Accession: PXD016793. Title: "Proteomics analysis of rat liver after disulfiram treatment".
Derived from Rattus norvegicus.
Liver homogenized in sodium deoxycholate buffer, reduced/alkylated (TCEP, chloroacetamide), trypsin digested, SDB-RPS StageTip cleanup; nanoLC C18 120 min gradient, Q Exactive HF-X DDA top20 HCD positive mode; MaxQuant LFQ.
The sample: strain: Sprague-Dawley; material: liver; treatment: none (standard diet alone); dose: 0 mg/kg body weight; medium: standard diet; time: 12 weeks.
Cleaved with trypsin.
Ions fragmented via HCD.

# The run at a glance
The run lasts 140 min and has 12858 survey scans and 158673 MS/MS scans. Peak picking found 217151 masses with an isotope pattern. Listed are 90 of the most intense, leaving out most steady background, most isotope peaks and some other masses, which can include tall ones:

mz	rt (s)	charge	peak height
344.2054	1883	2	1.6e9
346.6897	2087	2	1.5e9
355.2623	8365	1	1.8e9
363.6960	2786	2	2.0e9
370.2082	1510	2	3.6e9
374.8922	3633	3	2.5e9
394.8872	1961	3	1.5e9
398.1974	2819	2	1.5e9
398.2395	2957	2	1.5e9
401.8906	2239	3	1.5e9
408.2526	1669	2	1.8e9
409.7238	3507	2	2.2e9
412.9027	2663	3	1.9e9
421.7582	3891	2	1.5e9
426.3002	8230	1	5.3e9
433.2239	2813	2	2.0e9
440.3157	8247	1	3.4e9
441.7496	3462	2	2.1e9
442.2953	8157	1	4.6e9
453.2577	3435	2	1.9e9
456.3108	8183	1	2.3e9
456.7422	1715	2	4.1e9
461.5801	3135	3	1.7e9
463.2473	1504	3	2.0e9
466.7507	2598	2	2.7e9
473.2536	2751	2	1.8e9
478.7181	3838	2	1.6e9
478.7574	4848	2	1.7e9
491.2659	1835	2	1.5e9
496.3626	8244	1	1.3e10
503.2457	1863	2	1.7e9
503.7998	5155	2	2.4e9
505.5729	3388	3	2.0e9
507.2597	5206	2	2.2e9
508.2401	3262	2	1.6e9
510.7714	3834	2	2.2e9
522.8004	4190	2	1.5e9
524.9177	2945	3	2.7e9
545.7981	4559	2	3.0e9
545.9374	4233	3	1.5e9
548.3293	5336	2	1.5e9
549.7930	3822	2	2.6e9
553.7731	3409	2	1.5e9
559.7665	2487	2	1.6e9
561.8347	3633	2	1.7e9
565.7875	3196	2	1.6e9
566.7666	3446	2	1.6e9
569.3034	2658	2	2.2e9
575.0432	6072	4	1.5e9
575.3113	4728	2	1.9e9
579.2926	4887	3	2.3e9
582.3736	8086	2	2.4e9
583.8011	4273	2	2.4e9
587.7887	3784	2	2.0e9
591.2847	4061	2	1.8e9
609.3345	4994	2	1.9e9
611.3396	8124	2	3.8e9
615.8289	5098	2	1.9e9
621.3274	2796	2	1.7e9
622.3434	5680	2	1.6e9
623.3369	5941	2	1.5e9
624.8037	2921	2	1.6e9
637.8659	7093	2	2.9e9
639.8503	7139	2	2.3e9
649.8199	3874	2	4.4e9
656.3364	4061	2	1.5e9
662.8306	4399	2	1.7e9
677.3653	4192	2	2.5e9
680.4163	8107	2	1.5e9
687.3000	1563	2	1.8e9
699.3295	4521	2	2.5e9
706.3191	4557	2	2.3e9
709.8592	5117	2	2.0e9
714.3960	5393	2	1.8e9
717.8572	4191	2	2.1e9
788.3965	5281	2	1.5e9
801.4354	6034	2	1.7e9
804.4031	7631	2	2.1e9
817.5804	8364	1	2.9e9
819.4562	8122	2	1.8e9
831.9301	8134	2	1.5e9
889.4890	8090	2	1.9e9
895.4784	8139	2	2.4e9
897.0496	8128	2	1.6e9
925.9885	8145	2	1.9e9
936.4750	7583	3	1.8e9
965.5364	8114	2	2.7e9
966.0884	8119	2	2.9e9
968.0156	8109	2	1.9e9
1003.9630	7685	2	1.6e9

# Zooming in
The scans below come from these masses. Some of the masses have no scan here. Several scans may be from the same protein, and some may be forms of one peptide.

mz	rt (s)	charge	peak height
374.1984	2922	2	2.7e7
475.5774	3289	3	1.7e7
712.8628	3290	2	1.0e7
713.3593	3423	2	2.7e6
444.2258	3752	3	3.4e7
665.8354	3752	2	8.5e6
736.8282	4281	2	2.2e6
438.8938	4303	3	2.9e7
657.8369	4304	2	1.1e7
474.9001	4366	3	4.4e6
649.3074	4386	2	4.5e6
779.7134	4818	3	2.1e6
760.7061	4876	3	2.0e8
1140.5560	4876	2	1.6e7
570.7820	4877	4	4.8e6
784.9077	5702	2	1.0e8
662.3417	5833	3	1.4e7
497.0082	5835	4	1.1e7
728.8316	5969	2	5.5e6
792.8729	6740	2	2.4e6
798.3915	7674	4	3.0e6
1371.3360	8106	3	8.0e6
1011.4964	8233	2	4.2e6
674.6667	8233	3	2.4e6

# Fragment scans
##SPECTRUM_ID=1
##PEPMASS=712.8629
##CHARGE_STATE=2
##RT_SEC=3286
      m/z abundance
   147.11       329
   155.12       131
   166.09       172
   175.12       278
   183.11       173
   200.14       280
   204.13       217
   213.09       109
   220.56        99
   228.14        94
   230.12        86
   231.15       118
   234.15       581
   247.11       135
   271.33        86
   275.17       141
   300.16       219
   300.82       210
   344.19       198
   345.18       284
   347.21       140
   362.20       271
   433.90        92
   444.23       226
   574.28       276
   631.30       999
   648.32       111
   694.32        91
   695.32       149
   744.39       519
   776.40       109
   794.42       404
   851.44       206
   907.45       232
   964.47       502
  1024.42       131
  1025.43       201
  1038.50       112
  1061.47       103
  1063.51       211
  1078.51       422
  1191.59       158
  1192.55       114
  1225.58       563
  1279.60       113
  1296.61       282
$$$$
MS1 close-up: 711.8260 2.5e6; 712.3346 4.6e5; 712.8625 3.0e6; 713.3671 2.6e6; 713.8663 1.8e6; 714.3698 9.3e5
Call: KAFNGYLGPDQSK (confidence 0.99)
Source protein: S-formylglutathione hydrolase (Esd, B0BNE5)
Ion assignments: 147.11 y1+, 234.15 y2+, 362.20 y3+, 574.28 y5+, 631.30 y6+, 744.39 y7+, 907.45 y8+, 964.47 y9+, 1078.51 y10+, 1225.58 y11+, 1296.61 y12+, 200.14 b2+, 347.21 b3+, 794.42 b7+, 851.44 b8+, 1063.51 b10+, 1191.59 b11+, 344.19 y3-H2O+, 345.18 y3-NH3+, 1061.47 y10-NH3+, 1279.60 y12-NH3+, 183.11 b2-NH3+, 444.23 b4-NH3+, 776.40 b7-H2O+

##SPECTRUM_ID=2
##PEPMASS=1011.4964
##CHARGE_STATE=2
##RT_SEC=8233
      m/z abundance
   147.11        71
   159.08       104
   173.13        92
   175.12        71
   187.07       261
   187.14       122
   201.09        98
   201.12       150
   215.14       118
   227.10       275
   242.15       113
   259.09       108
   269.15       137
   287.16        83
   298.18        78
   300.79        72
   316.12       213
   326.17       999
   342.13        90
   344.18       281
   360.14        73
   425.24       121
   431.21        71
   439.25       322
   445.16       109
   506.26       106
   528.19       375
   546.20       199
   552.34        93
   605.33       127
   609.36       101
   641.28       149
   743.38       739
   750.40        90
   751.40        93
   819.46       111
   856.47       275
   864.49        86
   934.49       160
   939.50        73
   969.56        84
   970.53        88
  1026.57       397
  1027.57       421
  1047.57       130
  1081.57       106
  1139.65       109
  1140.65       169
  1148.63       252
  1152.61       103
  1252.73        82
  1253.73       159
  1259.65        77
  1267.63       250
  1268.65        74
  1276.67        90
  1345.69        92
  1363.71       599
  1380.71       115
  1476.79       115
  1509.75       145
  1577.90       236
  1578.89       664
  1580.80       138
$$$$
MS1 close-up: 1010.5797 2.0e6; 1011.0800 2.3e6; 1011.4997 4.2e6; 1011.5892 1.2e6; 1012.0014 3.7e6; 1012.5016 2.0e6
Call: DAEETISQTIDTIVDMIK (confidence 0.90)
Source protein: Collagen alpha-1(VI) chain (Col6a1, D3ZUL3)
Ion assignments: 147.11 y1+, 506.26 y4+, 605.33 y5+, 819.46 y7+, 934.49 y8+, 1047.57 y9+, 1148.63 y10+, 1276.67 y11+, 1363.71 y12+, 1476.79 y13+, 187.07 b2+, 316.12 b3+, 445.16 b4+, 546.20 b5+, 1259.65 y11-NH3+, 1345.69 y12-H2O+, 528.19 b5-H2O+, 641.28 b6-H2O+, 159.08 a2+, 326.17 int. ETI-H2O, 342.13 int. EET-H2O, 344.18 int. ETI, 360.14 int. EET, 431.21 int. ETIS
Likely also present: TVIQAEIDAAAELIDFFR/2 at m/z 1011.53, with 175.12 y1+, 201.12 b2+, 1081.57 y9+, 1152.61 y10+, 1267.63 y11+, 1380.71 y12+, 1509.75 y13+, 1580.80 y14+

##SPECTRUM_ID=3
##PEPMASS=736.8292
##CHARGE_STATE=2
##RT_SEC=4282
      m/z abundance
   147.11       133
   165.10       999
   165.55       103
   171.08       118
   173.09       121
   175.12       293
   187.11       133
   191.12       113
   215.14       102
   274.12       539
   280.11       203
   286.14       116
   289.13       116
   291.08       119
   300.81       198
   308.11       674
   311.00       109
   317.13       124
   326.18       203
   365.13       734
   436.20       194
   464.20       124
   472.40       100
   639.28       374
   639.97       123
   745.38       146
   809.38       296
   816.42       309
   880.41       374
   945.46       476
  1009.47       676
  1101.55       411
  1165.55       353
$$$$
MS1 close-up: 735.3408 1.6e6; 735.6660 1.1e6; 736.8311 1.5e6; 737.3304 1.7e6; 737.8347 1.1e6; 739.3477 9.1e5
Call: FC(cam)GVEAAVSEM(ox)TR (confidence 0.99)
Source protein: Phosphoserine phosphatase (Psph, Q5M819)
Ion assignments: 175.12 y1+, 639.28 y5+, 809.38 y7+, 880.41 y8+, 1009.47 y9+, 1165.55 y11+, 308.11 b2+, 365.13 b3+, 464.20 b4+, 816.42 y8-CH4SO+, 945.46 y9-CH4SO+, 1101.55 y11-CH4SO+, 280.11 a2+, 436.20 a4+, 187.11 int. VS, 286.14 int. GVE, 317.13 int. C(cam)GV

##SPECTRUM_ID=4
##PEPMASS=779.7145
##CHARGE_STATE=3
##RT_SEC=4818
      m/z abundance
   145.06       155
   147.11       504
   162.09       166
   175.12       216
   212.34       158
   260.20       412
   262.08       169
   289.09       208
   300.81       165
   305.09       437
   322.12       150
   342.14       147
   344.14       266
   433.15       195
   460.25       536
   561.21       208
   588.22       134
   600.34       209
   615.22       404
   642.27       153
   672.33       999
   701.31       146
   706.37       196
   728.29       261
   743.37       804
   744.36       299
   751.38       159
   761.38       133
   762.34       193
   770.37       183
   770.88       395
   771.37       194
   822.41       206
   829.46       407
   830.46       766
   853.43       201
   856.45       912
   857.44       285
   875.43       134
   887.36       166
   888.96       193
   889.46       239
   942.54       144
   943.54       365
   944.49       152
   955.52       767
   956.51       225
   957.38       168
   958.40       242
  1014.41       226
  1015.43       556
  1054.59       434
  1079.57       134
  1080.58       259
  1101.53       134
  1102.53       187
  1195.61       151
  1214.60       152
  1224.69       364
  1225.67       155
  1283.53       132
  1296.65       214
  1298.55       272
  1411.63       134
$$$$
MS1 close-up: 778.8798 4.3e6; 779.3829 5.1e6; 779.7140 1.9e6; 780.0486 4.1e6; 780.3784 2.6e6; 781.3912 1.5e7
Call: SGC(cam)QQAASEH(cam)GLVVIAPDTSPR (confidence 0.65); else SGC(cam)QQAASE(cam)HGLVVIAPDTSPR (confidence 0.05); else something unlisted (confidence 0.30)
The fragments leave the site open.
Source protein: S-formylglutathione hydrolase (Esd, B0BNE5), if the peptide is right
Ion assignments for the first candidate: 175.12 y1+, 460.25 y4+, 672.33 y6+, 743.37 y7+, 856.45 y8+, 955.52 y9+, 1054.59 y10+, 1224.69 y12+, 853.43 y16++, 888.96 y17++, 145.06 b2+, 305.09 b3+, 433.15 b4+, 561.21 b5+, 1283.53 b12+, 642.27 b12++, 944.49 y18-NH3++, 615.22 b6-NH3+, 289.09 int. C(cam)Q, 889.46 y17++ iso1

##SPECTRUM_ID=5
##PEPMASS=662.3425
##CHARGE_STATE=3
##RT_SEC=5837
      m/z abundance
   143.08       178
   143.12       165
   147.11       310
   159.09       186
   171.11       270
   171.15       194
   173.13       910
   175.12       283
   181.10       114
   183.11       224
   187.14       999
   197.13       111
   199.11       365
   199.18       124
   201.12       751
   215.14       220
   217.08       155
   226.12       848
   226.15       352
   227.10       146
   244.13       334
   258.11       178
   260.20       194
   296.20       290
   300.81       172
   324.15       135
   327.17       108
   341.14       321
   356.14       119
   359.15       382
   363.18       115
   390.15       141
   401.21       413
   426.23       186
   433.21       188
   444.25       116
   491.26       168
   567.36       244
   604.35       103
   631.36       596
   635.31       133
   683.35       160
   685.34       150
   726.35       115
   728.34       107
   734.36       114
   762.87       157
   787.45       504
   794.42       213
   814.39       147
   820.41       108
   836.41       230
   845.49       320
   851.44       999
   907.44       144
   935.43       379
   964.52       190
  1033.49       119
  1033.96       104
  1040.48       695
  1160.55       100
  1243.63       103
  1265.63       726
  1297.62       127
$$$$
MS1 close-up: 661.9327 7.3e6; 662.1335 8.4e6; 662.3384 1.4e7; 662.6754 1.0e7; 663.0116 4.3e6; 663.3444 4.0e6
Call: ISIFGHSM(ox)GGHGALIC(cam)ALK (confidence 0.99)
Source protein: S-formylglutathione hydrolase (Esd, B0BNE5)
Ion assignments: 147.11 y1+, 260.20 y2+, 491.26 y4+, 604.35 y5+, 845.49 y8+, 1243.63 y12+, 734.36 y14++, 762.87 y15++, 836.41 y16++, 201.12 b2+, 183.11 b2-H2O+, 296.20 b3-H2O+, 173.13 a2+
Likely also present: AADTIGYPVM(ox)IR/2 at m/z 661.84, with 143.08 b2+, 175.12 y1+, 258.11 b3+, 359.15 b4+, 631.36 y5+, 851.44 y7+

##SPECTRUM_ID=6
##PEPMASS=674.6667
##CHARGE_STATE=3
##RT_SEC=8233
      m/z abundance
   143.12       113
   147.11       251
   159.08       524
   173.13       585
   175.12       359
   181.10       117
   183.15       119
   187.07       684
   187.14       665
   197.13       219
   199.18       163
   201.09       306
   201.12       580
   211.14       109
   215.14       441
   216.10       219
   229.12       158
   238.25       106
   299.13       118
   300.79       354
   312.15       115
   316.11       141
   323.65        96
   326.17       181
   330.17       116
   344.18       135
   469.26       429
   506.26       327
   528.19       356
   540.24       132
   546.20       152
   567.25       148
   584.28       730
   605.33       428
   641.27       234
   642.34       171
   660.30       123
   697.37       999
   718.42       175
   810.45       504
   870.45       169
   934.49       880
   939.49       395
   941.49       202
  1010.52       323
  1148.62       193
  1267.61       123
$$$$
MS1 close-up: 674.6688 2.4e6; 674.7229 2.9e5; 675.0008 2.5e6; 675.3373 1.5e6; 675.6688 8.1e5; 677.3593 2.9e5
Same neutral mass as scan 2, in a different charge state and at about the same time. Recurring here: that scan's b2+, b3+, b5+, y1+, y4+, y5+, y8+ and y10+.
Call: DAEETISQTIDTIVDMIK (confidence 0.90)
Source protein: Collagen alpha-1(VI) chain (Col6a1, D3ZUL3)
Ion assignments: 147.11 y1+, 506.26 y4+, 605.33 y5+, 718.42 y6+, 934.49 y8+, 1148.62 y10+, 187.07 b2+, 316.11 b3+, 546.20 b5+, 528.19 b5-H2O+, 641.27 b6-H2O+, 159.08 a2+, 312.15 int. TID-H2O, 326.17 int. ETI-H2O, 330.17 int. TID, 344.18 int. ETI
Likely also present: TVIQAEIDAAAELIDFFR/3 at m/z 674.69, with 175.12 y1+, 201.12 b2+, 469.26 y3+, 584.28 y4+, 697.37 y5+, 810.45 y6+, 939.49 y7+, 941.49 b9+

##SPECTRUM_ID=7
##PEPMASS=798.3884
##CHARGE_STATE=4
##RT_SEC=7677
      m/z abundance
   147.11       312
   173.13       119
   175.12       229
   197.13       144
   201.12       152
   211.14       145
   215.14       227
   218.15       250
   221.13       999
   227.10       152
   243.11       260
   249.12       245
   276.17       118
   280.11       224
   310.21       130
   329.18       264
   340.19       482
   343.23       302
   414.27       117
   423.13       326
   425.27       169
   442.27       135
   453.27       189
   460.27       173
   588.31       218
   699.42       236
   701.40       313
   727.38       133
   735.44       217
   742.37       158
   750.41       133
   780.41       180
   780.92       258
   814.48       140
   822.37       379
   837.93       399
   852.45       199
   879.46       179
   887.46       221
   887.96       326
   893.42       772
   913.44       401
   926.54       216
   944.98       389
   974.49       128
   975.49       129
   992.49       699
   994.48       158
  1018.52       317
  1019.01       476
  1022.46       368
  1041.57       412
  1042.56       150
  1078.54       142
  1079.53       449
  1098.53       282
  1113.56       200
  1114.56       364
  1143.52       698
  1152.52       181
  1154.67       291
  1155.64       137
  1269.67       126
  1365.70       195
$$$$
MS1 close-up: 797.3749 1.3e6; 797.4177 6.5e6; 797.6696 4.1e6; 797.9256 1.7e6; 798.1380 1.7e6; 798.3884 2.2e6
Call: KLFC(cam)SADAVC(cam)FDVDSTVIREEGIDELAK at M+3 (confidence 0.90)
Source protein: Phosphoserine phosphatase (Psph, Q5M819)
Ion assignments: 147.11 y1+, 218.15 y2+, 460.27 y4+, 780.41 y14++, 837.93 y15++, 887.46 y16++, 944.98 y17++, 1018.52 y18++, 1098.53 y19++, 822.37 b7+, 893.42 b8+, 992.49 b9+, 1152.52 b10+, 201.12 y2-NH3+, 442.27 y4-H2O+, 974.49 b9-H2O+, 423.13 int. C(cam)FD, 887.96 y16++ iso1, 975.49 b9-H2O+ iso1, 1019.01 y18++ iso1

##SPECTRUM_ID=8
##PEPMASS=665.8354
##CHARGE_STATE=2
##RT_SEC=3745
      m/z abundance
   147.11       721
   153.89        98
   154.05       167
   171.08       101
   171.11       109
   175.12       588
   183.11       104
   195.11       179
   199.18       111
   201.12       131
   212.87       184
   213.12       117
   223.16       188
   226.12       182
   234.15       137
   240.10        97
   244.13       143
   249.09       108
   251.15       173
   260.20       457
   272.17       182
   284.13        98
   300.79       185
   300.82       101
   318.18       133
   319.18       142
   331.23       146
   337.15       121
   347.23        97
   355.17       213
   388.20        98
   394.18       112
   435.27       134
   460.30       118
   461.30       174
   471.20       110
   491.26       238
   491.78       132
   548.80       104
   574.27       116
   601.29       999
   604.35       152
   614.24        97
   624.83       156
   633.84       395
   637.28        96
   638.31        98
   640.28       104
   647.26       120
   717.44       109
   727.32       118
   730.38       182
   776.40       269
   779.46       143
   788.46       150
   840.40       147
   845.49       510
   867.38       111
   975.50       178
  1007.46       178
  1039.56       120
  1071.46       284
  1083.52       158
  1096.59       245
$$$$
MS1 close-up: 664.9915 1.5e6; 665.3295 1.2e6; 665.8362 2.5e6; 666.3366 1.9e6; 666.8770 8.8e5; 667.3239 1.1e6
Compared with scan 5, the neutral mass is about 654.35 Da lighter. The peaks in common include scan 5's y1+, y2+, y4+, y5+ and y8+.
Call: SM(ox)GGHGALIC(cam)ALK (confidence 0.99)
Source protein: S-formylglutathione hydrolase (Esd, B0BNE5)
Ion assignments: 147.11 y1+, 260.20 y2+, 331.23 y3+, 491.26 y4+, 604.35 y5+, 717.44 y6+, 788.46 y7+, 845.49 y8+, 491.78 y9++, 1039.56 y10+, 1096.59 y11+, 548.80 y11++, 614.24 b7+, 727.32 b8+, 840.40 b9+, 1071.46 b11+, 171.08 b2-CH4SO+, 776.40 b9-CH4SO+, 1007.46 b11-CH4SO+, 633.84 precursor-CH4SO++

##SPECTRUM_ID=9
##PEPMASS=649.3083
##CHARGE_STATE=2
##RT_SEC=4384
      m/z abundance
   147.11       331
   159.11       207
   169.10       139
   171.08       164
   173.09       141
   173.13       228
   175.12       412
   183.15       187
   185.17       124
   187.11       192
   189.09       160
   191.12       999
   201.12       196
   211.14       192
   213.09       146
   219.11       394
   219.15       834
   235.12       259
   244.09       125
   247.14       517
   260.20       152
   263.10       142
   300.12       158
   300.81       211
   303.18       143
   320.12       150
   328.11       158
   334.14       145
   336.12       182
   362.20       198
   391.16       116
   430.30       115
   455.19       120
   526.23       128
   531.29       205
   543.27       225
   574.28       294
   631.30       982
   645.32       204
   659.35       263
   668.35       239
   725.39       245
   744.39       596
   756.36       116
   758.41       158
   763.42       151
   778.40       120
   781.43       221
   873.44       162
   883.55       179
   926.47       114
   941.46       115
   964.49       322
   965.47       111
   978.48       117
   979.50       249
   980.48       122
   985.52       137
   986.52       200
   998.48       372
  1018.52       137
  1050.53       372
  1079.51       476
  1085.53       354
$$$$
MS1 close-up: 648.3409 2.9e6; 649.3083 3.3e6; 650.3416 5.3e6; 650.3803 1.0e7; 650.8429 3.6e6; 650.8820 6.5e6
Compared with scan 1, this peptide measures about 127.11 Da lighter. Recurring here: scan 1's y1+, y3+, y5+, y6+ and y7+.
Call: AFN(deam)GYLGPDQSK (confidence 0.99)
Source protein: S-formylglutathione hydrolase (Esd, B0BNE5)
Ion assignments: 147.11 y1+, 362.20 y3+, 574.28 y5+, 631.30 y6+, 744.39 y7+, 1079.51 y10+, 219.11 b2+, 334.14 b3+, 391.16 b4+, 191.12 a2+, 320.12 int. FN(deam)G, 336.12 int. N(deam)GY

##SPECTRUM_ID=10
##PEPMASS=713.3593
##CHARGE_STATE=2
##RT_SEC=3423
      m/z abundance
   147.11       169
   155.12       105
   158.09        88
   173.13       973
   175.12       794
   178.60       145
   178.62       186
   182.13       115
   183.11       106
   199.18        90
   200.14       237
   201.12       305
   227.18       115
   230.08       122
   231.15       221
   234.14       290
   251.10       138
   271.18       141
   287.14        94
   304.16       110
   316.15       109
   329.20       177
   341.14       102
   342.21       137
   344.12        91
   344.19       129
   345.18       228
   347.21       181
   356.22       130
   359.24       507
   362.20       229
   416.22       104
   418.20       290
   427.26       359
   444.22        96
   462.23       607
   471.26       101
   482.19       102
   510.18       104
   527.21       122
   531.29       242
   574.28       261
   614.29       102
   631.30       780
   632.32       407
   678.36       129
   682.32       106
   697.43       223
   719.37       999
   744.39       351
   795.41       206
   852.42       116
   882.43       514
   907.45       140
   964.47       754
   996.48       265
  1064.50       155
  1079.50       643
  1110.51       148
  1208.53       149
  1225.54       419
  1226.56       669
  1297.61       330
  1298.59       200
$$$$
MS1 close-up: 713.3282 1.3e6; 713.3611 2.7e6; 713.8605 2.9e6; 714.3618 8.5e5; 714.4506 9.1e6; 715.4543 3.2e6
Relative to scan 1, the neutral mass is about 0.99 Da heavier. The peaks in common include that scan's y1+, y2+, y3+, y5+, y6+, y7+, y8+ and y9+. Moved by the same mass: scan 1's b7+ to 795.41, b8+ to 852.42, b10+ to 1064.50, y10+ to 1079.50, y11+ to 1226.56.
Call: KAFN(deam)GYLGPDQSK (confidence 0.90)
Source protein: S-formylglutathione hydrolase (Esd, B0BNE5)
Ion assignments: 147.11 y1+, 234.14 y2+, 362.20 y3+, 574.28 y5+, 631.30 y6+, 744.39 y7+, 907.45 y8+, 964.47 y9+, 1079.50 y10+, 1226.56 y11+, 1297.61 y12+, 200.14 b2+, 347.21 b3+, 462.23 b4+, 682.32 b6+, 795.41 b7+, 852.42 b8+, 1064.50 b10+, 344.19 y3-H2O+, 345.18 y3-NH3+, 182.13 b2-H2O+, 183.11 b2-NH3+, 329.20 b3-H2O+, 444.22 b4-H2O+, 418.20 b8-NH3++, 341.14 int. PDQ

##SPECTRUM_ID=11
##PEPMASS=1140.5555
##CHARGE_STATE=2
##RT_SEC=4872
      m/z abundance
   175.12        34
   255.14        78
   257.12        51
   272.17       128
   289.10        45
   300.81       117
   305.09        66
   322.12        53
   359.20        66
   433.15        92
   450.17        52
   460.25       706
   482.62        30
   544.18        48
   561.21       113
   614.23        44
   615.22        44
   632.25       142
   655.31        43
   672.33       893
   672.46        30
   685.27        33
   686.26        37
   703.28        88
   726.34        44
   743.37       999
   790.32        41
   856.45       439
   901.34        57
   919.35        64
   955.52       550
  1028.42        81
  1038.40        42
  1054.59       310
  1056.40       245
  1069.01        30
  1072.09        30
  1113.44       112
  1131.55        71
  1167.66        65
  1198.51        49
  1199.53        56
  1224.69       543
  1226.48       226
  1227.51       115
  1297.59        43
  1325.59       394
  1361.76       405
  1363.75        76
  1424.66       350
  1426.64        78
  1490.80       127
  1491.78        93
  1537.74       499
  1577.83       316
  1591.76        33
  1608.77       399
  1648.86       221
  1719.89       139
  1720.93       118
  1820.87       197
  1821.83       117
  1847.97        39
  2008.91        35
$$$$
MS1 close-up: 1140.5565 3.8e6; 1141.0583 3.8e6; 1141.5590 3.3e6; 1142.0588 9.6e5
Call: SGC(cam)QQAASEHGLVVIAPDTSPR (confidence 0.99)
Source protein: S-formylglutathione hydrolase (Esd, B0BNE5)
Ion assignments: 175.12 y1+, 272.17 y2+, 359.20 y3+, 460.25 y4+, 672.33 y6+, 743.37 y7+, 856.45 y8+, 955.52 y9+, 1054.59 y10+, 1167.66 y11+, 1224.69 y12+, 1361.76 y13+, 1490.80 y14+, 1577.83 y15+, 1648.86 y16+, 1719.89 y17+, 1847.97 y18+, 305.09 b3+, 433.15 b4+, 561.21 b5+, 632.25 b6+, 703.28 b7+, 790.32 b8+, 919.35 b9+, 1056.40 b10+, 1113.44 b11+, 1325.59 b13+, 1424.66 b14+, 1537.74 b15+, 1608.77 b16+, 1820.87 b18+, 255.14 y2-NH3+, 655.31 y6-NH3+, 726.34 y7-NH3+, 544.18 b5-NH3+, 614.23 b6-H2O+, 615.22 b6-NH3+, 685.27 b7-H2O+, 686.26 b7-NH3+, 901.34 b9-H2O+, 1038.40 b10-H2O+, 1591.76 b16-NH3+, 1028.42 a10+, 1297.59 a13+, 1131.55 precursor-H2O++, 257.12 int. QQ, 289.10 int. C(cam)Q

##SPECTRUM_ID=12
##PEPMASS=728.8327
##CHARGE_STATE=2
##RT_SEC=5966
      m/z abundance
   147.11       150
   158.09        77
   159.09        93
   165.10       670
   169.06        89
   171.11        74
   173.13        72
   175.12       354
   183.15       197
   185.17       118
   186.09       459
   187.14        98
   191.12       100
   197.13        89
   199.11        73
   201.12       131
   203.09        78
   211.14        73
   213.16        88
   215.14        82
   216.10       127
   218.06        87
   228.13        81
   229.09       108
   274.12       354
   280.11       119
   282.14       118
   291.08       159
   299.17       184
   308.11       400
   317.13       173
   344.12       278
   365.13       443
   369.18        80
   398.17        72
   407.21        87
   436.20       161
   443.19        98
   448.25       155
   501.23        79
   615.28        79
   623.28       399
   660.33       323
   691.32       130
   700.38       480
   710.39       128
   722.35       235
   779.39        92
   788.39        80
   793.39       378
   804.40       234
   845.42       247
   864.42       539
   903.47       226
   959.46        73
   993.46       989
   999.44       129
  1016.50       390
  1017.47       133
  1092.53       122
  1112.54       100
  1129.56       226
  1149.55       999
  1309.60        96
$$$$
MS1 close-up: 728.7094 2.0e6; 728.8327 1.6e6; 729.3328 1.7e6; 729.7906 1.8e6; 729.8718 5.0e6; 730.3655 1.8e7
Against scan 3, this peptide measures about 15.99 Da lighter. Recurring here: that scan's b2+, b3+ and y1+. Shifted by that mass: that scan's y5+ to 623.28, y7+ to 793.39, y8+ to 864.42, y9+ to 993.46, y11+ to 1149.55.
Call: FC(cam)GVEAAVSEMTR (confidence 0.99)
Source protein: Phosphoserine phosphatase (Psph, Q5M819)
Ion assignments: 175.12 y1+, 407.21 y3+, 623.28 y5+, 722.35 y6+, 793.39 y7+, 864.42 y8+, 993.46 y9+, 1092.53 y10+, 1149.55 y11+, 1309.60 y12+, 308.11 b2+, 365.13 b3+, 158.09 y1-NH3+, 280.11 a2+, 317.13 int. C(cam)GV
Likely also present: GQILTM(ox)ANPIIGNGGAPDTTAR/3 at m/z 728.71, with 186.09 b2+, 299.17 b3+, 448.25 y4+, 660.33 y6+, 788.39 y8+, 845.42 b8+, 1129.56 y12+

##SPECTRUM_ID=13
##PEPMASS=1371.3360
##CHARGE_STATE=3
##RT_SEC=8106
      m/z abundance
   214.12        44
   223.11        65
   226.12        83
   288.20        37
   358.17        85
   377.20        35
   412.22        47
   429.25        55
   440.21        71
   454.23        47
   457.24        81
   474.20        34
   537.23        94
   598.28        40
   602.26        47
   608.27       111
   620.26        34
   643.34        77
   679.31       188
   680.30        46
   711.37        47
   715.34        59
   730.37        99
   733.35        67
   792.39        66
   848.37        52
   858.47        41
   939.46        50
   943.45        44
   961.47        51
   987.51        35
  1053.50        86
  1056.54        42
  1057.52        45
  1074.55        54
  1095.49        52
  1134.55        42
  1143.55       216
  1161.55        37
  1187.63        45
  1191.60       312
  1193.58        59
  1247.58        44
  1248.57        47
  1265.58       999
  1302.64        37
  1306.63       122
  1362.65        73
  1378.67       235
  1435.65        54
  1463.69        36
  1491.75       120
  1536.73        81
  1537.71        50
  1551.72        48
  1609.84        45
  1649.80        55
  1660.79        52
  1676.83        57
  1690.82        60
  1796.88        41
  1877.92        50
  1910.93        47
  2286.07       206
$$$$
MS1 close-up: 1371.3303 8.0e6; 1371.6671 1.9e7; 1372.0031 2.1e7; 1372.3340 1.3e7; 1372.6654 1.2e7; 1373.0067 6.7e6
Call: SYSGPQIDILIDQGKDDEFLSNGQLLPDNFIAAC(cam)TEK (confidence 0.99)
Source protein: S-formylglutathione hydrolase (Esd, B0BNE5)
Ion assignments: 377.20 y3+, 537.23 y4+, 608.27 y5+, 679.31 y6+, 792.39 y7+, 939.46 y8+, 1053.50 y9+, 1265.58 y11+, 1378.67 y12+, 1491.75 y13+, 1676.83 y15+, 1877.92 y17+, 620.26 b6+, 733.35 b7+, 848.37 b8+, 961.47 b9+, 1074.55 b10+, 1187.63 b11+, 1302.64 b12+, 1161.55 b21++, 1660.79 b30++, 1247.58 y11-H2O+, 1248.57 y11-NH3+, 474.20 b5-H2O+, 602.26 b6-H2O+, 715.34 b7-H2O+, 943.45 b9-H2O+, 1056.54 b10-H2O+, 1057.52 b10-NH3+, 223.11 a2+, 226.12 int. PQ, 440.21 int. LPDN, 454.23 int. PQID

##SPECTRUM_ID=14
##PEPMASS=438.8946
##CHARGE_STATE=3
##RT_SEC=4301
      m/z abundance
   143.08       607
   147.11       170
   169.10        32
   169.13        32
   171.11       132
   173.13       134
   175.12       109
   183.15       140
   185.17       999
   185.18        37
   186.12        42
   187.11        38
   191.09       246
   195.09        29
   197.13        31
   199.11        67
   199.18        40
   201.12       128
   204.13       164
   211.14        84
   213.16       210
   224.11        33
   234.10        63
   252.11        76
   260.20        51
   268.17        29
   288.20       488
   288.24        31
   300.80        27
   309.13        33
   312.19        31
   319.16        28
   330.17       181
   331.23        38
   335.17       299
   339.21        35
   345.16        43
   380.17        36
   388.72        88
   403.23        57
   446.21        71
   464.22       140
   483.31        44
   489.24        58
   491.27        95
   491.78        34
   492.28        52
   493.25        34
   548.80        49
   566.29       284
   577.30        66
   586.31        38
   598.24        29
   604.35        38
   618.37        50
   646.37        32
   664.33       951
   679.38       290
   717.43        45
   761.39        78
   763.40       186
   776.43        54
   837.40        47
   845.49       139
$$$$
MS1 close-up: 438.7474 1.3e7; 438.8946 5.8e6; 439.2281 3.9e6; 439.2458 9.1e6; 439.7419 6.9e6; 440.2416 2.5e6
Compared with scan 8, this peptide measures about 15.99 Da lighter. Recurring here: scan 8's y2+, y3+, y4+, y5+, y6+, y8+, y9++ and y11++. Shifted by that mass: that scan's b7+ to 598.24.
Call: SMGGHGALIC(cam)ALK (confidence 0.90)
Source protein: S-formylglutathione hydrolase (Esd, B0BNE5)
Ion assignments: 147.11 y1+, 260.20 y2+, 331.23 y3+, 491.27 y4+, 604.35 y5+, 717.43 y6+, 845.49 y8+, 491.78 y9++, 548.80 y11++, 598.24 b7+, 191.09 a2+

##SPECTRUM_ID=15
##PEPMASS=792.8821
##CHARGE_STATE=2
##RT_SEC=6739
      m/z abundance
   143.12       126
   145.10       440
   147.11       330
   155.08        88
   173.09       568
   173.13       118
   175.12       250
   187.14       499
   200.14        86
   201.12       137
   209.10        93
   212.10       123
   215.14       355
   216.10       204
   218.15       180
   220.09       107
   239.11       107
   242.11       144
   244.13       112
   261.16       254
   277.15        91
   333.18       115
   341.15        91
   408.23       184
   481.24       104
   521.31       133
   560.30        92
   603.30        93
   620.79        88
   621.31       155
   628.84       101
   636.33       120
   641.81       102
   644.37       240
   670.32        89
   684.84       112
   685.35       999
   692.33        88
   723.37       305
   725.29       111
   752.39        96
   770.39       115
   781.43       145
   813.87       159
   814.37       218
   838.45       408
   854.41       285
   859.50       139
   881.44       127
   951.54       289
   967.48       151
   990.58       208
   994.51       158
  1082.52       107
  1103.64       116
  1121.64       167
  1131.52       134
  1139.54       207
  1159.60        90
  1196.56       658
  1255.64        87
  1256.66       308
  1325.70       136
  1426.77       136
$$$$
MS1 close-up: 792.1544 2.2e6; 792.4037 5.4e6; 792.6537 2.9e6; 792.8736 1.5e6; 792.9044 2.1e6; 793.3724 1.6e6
Call: ATSQGGDLMSDLFNK at M+1 (confidence 0.90)
Ion assignments: 147.11 y1+, 261.16 y2+, 408.23 y3+, 521.31 y4+, 636.33 y5+, 723.37 y6+, 854.41 y7+, 967.48 y8+, 1082.52 y9+, 1139.54 y10+, 1196.56 y11+, 173.09 b2+, 244.13 y2-NH3+, 155.08 b2-H2O+, 242.11 b3-H2O+, 145.10 a2+

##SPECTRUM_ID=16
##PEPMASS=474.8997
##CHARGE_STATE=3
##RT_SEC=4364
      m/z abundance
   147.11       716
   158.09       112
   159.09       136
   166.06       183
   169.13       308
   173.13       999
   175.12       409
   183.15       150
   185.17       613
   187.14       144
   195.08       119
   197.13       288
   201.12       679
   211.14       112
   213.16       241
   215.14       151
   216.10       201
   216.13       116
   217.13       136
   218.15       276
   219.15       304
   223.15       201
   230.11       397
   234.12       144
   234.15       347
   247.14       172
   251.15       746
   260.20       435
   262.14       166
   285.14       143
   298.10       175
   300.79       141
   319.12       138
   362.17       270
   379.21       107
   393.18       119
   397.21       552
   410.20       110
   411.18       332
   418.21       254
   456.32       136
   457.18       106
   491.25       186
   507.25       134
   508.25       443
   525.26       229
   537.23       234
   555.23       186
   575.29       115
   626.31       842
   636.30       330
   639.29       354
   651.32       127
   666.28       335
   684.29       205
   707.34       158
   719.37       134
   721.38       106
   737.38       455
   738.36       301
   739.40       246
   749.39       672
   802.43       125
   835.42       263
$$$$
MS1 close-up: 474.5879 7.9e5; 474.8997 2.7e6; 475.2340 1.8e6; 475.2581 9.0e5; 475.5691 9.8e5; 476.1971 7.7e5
Call: LHC(cam)WSLTQYSK (confidence 0.99)
Source protein: Glycogenin-1 (Gyg1, O08730)
Ion assignments: 147.11 y1+, 234.15 y2+, 397.21 y3+, 525.26 y4+, 626.31 y5+, 739.40 y6+, 251.15 b2+, 411.18 b3+, 684.29 b5+, 216.13 y2-H2O+, 507.25 y4-H2O+, 508.25 y4-NH3+, 721.38 y6-H2O+, 666.28 b5-H2O+, 223.15 a2+, 393.18 int. TQY, 159.09 imm W

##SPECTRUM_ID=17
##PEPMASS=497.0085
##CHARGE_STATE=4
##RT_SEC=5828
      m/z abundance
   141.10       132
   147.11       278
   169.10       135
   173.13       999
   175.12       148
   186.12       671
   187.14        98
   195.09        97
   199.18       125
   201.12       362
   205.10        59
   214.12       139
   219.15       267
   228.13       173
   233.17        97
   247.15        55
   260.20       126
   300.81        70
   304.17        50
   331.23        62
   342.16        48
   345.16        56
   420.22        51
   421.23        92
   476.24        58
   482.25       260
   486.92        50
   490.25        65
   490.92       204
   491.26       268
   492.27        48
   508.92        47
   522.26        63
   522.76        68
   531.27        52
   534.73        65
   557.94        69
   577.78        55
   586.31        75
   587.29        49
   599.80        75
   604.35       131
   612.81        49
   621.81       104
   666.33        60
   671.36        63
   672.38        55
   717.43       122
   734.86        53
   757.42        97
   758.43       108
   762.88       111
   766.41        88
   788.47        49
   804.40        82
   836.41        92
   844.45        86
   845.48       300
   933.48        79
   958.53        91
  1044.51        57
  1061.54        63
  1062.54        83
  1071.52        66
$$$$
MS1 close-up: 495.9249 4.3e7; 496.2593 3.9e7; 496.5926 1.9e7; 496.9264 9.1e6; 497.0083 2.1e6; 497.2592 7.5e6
Same neutral mass as scan 5, in a different charge state and at about the same time. Shared peaks include scan 5's b2+, y1+, y2+, y5+, y15++ and y16++.
Call: ISIFGHSM(ox)GGHGALIC(cam)ALK (confidence 0.99)
Source protein: S-formylglutathione hydrolase (Esd, B0BNE5)
Ion assignments: 147.11 y1+, 260.20 y2+, 331.23 y3+, 604.35 y5+, 717.43 y6+, 788.47 y7+, 762.88 y15++, 508.92 y15+++, 836.41 y16++, 557.94 y16+++, 201.12 b2+, 804.40 y16-CH4SO++, 173.13 a2+, 342.16 int. FGH, 345.16 int. IC(cam)A

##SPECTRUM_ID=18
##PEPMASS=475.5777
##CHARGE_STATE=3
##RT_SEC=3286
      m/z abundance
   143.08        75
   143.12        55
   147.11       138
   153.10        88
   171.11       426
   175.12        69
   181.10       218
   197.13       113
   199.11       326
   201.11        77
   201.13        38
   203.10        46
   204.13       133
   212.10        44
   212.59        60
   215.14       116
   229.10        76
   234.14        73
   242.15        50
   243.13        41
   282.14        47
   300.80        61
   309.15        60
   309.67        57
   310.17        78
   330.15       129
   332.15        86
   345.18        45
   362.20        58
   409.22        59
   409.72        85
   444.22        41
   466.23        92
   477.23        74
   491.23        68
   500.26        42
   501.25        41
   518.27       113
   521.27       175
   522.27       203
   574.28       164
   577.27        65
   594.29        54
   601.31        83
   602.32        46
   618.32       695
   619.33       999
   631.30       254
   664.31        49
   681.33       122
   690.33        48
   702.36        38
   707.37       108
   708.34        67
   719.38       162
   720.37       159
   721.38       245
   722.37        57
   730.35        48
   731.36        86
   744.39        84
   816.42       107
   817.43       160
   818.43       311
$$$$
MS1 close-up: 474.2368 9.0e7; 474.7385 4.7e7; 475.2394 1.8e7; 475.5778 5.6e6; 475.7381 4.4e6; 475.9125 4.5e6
The same neutral mass as scan 1, in a different charge state and at about the same time. The peaks in common include scan 1's y1+, y2+, y3+, y5+, y6+ and y7+.
Call: KAFNGYLGPDQSK (confidence 0.99)
Source protein: S-formylglutathione hydrolase (Esd, B0BNE5)
Ion assignments: 147.11 y1+, 234.14 y2+, 362.20 y3+, 477.23 y4+, 574.28 y5+, 631.30 y6+, 744.39 y7+, 518.27 b5+, 681.33 b6+, 345.18 y3-NH3+, 500.26 b5-H2O+, 501.25 b5-NH3+, 664.31 b6-NH3+, 466.23 b9-NH3++
Likely also present: MPTPPNYK/2 at m/z 474.24, with 229.10 b2+, 330.15 b3+, 521.27 y4+, 618.32 y5+, 719.38 y6+, 816.42 y7+

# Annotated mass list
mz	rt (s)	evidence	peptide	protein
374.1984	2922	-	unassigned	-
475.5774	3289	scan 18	KAFNGYLGPDQSK	Esd
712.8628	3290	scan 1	KAFNGYLGPDQSK	Esd
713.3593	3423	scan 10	KAFN(deam)GYLGPDQSK	Esd
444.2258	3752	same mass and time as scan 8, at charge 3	SM(ox)GGHGALIC(cam)ALK	Esd
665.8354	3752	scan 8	SM(ox)GGHGALIC(cam)ALK	Esd
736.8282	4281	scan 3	FC(cam)GVEAAVSEM(ox)TR	Psph
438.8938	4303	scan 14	SMGGHGALIC(cam)ALK	Esd
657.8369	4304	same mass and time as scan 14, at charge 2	SMGGHGALIC(cam)ALK	Esd
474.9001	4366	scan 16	LHC(cam)WSLTQYSK	Gyg1
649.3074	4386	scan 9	AFN(deam)GYLGPDQSK	Esd
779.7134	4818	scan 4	SGC(cam)QQAASEH(cam)GLVVIAPDTSPR (uncertain)	Esd, if the peptide is right
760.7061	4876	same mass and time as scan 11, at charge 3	SGC(cam)QQAASEHGLVVIAPDTSPR	Esd
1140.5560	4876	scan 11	SGC(cam)QQAASEHGLVVIAPDTSPR	Esd
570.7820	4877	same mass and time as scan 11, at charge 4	SGC(cam)QQAASEHGLVVIAPDTSPR	Esd
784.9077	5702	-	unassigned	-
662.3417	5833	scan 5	ISIFGHSM(ox)GGHGALIC(cam)ALK	Esd
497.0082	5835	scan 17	ISIFGHSM(ox)GGHGALIC(cam)ALK	Esd
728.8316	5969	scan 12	FC(cam)GVEAAVSEMTR	Psph
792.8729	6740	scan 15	ATSQGGDLMSDLFNK at M+1	-
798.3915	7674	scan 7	KLFC(cam)SADAVC(cam)FDVDSTVIREEGIDELAK at M+3	Psph
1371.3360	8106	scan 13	SYSGPQIDILIDQGKDDEFLSNGQLLPDNFIAAC(cam)TEK	Esd
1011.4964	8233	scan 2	DAEETISQTIDTIVDMIK	Col6a1
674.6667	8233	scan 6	DAEETISQTIDTIVDMIK	Col6a1

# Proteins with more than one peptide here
- Scans 1, 5, 8, 9, 10, 11, 13, 14, 17 and 18: 6 peptides of S-formylglutathione hydrolase (Esd, B0BNE5). These scans cover residues 65-86, 143-161, 186-198 and 210-246 of its 282 residues. Scan 4 may belong here too.
- Scans 3, 7 and 12: 2 peptides of Phosphoserine phosphatase (Psph, Q5M819). These scans cover residues 9-49 of its 225 residues.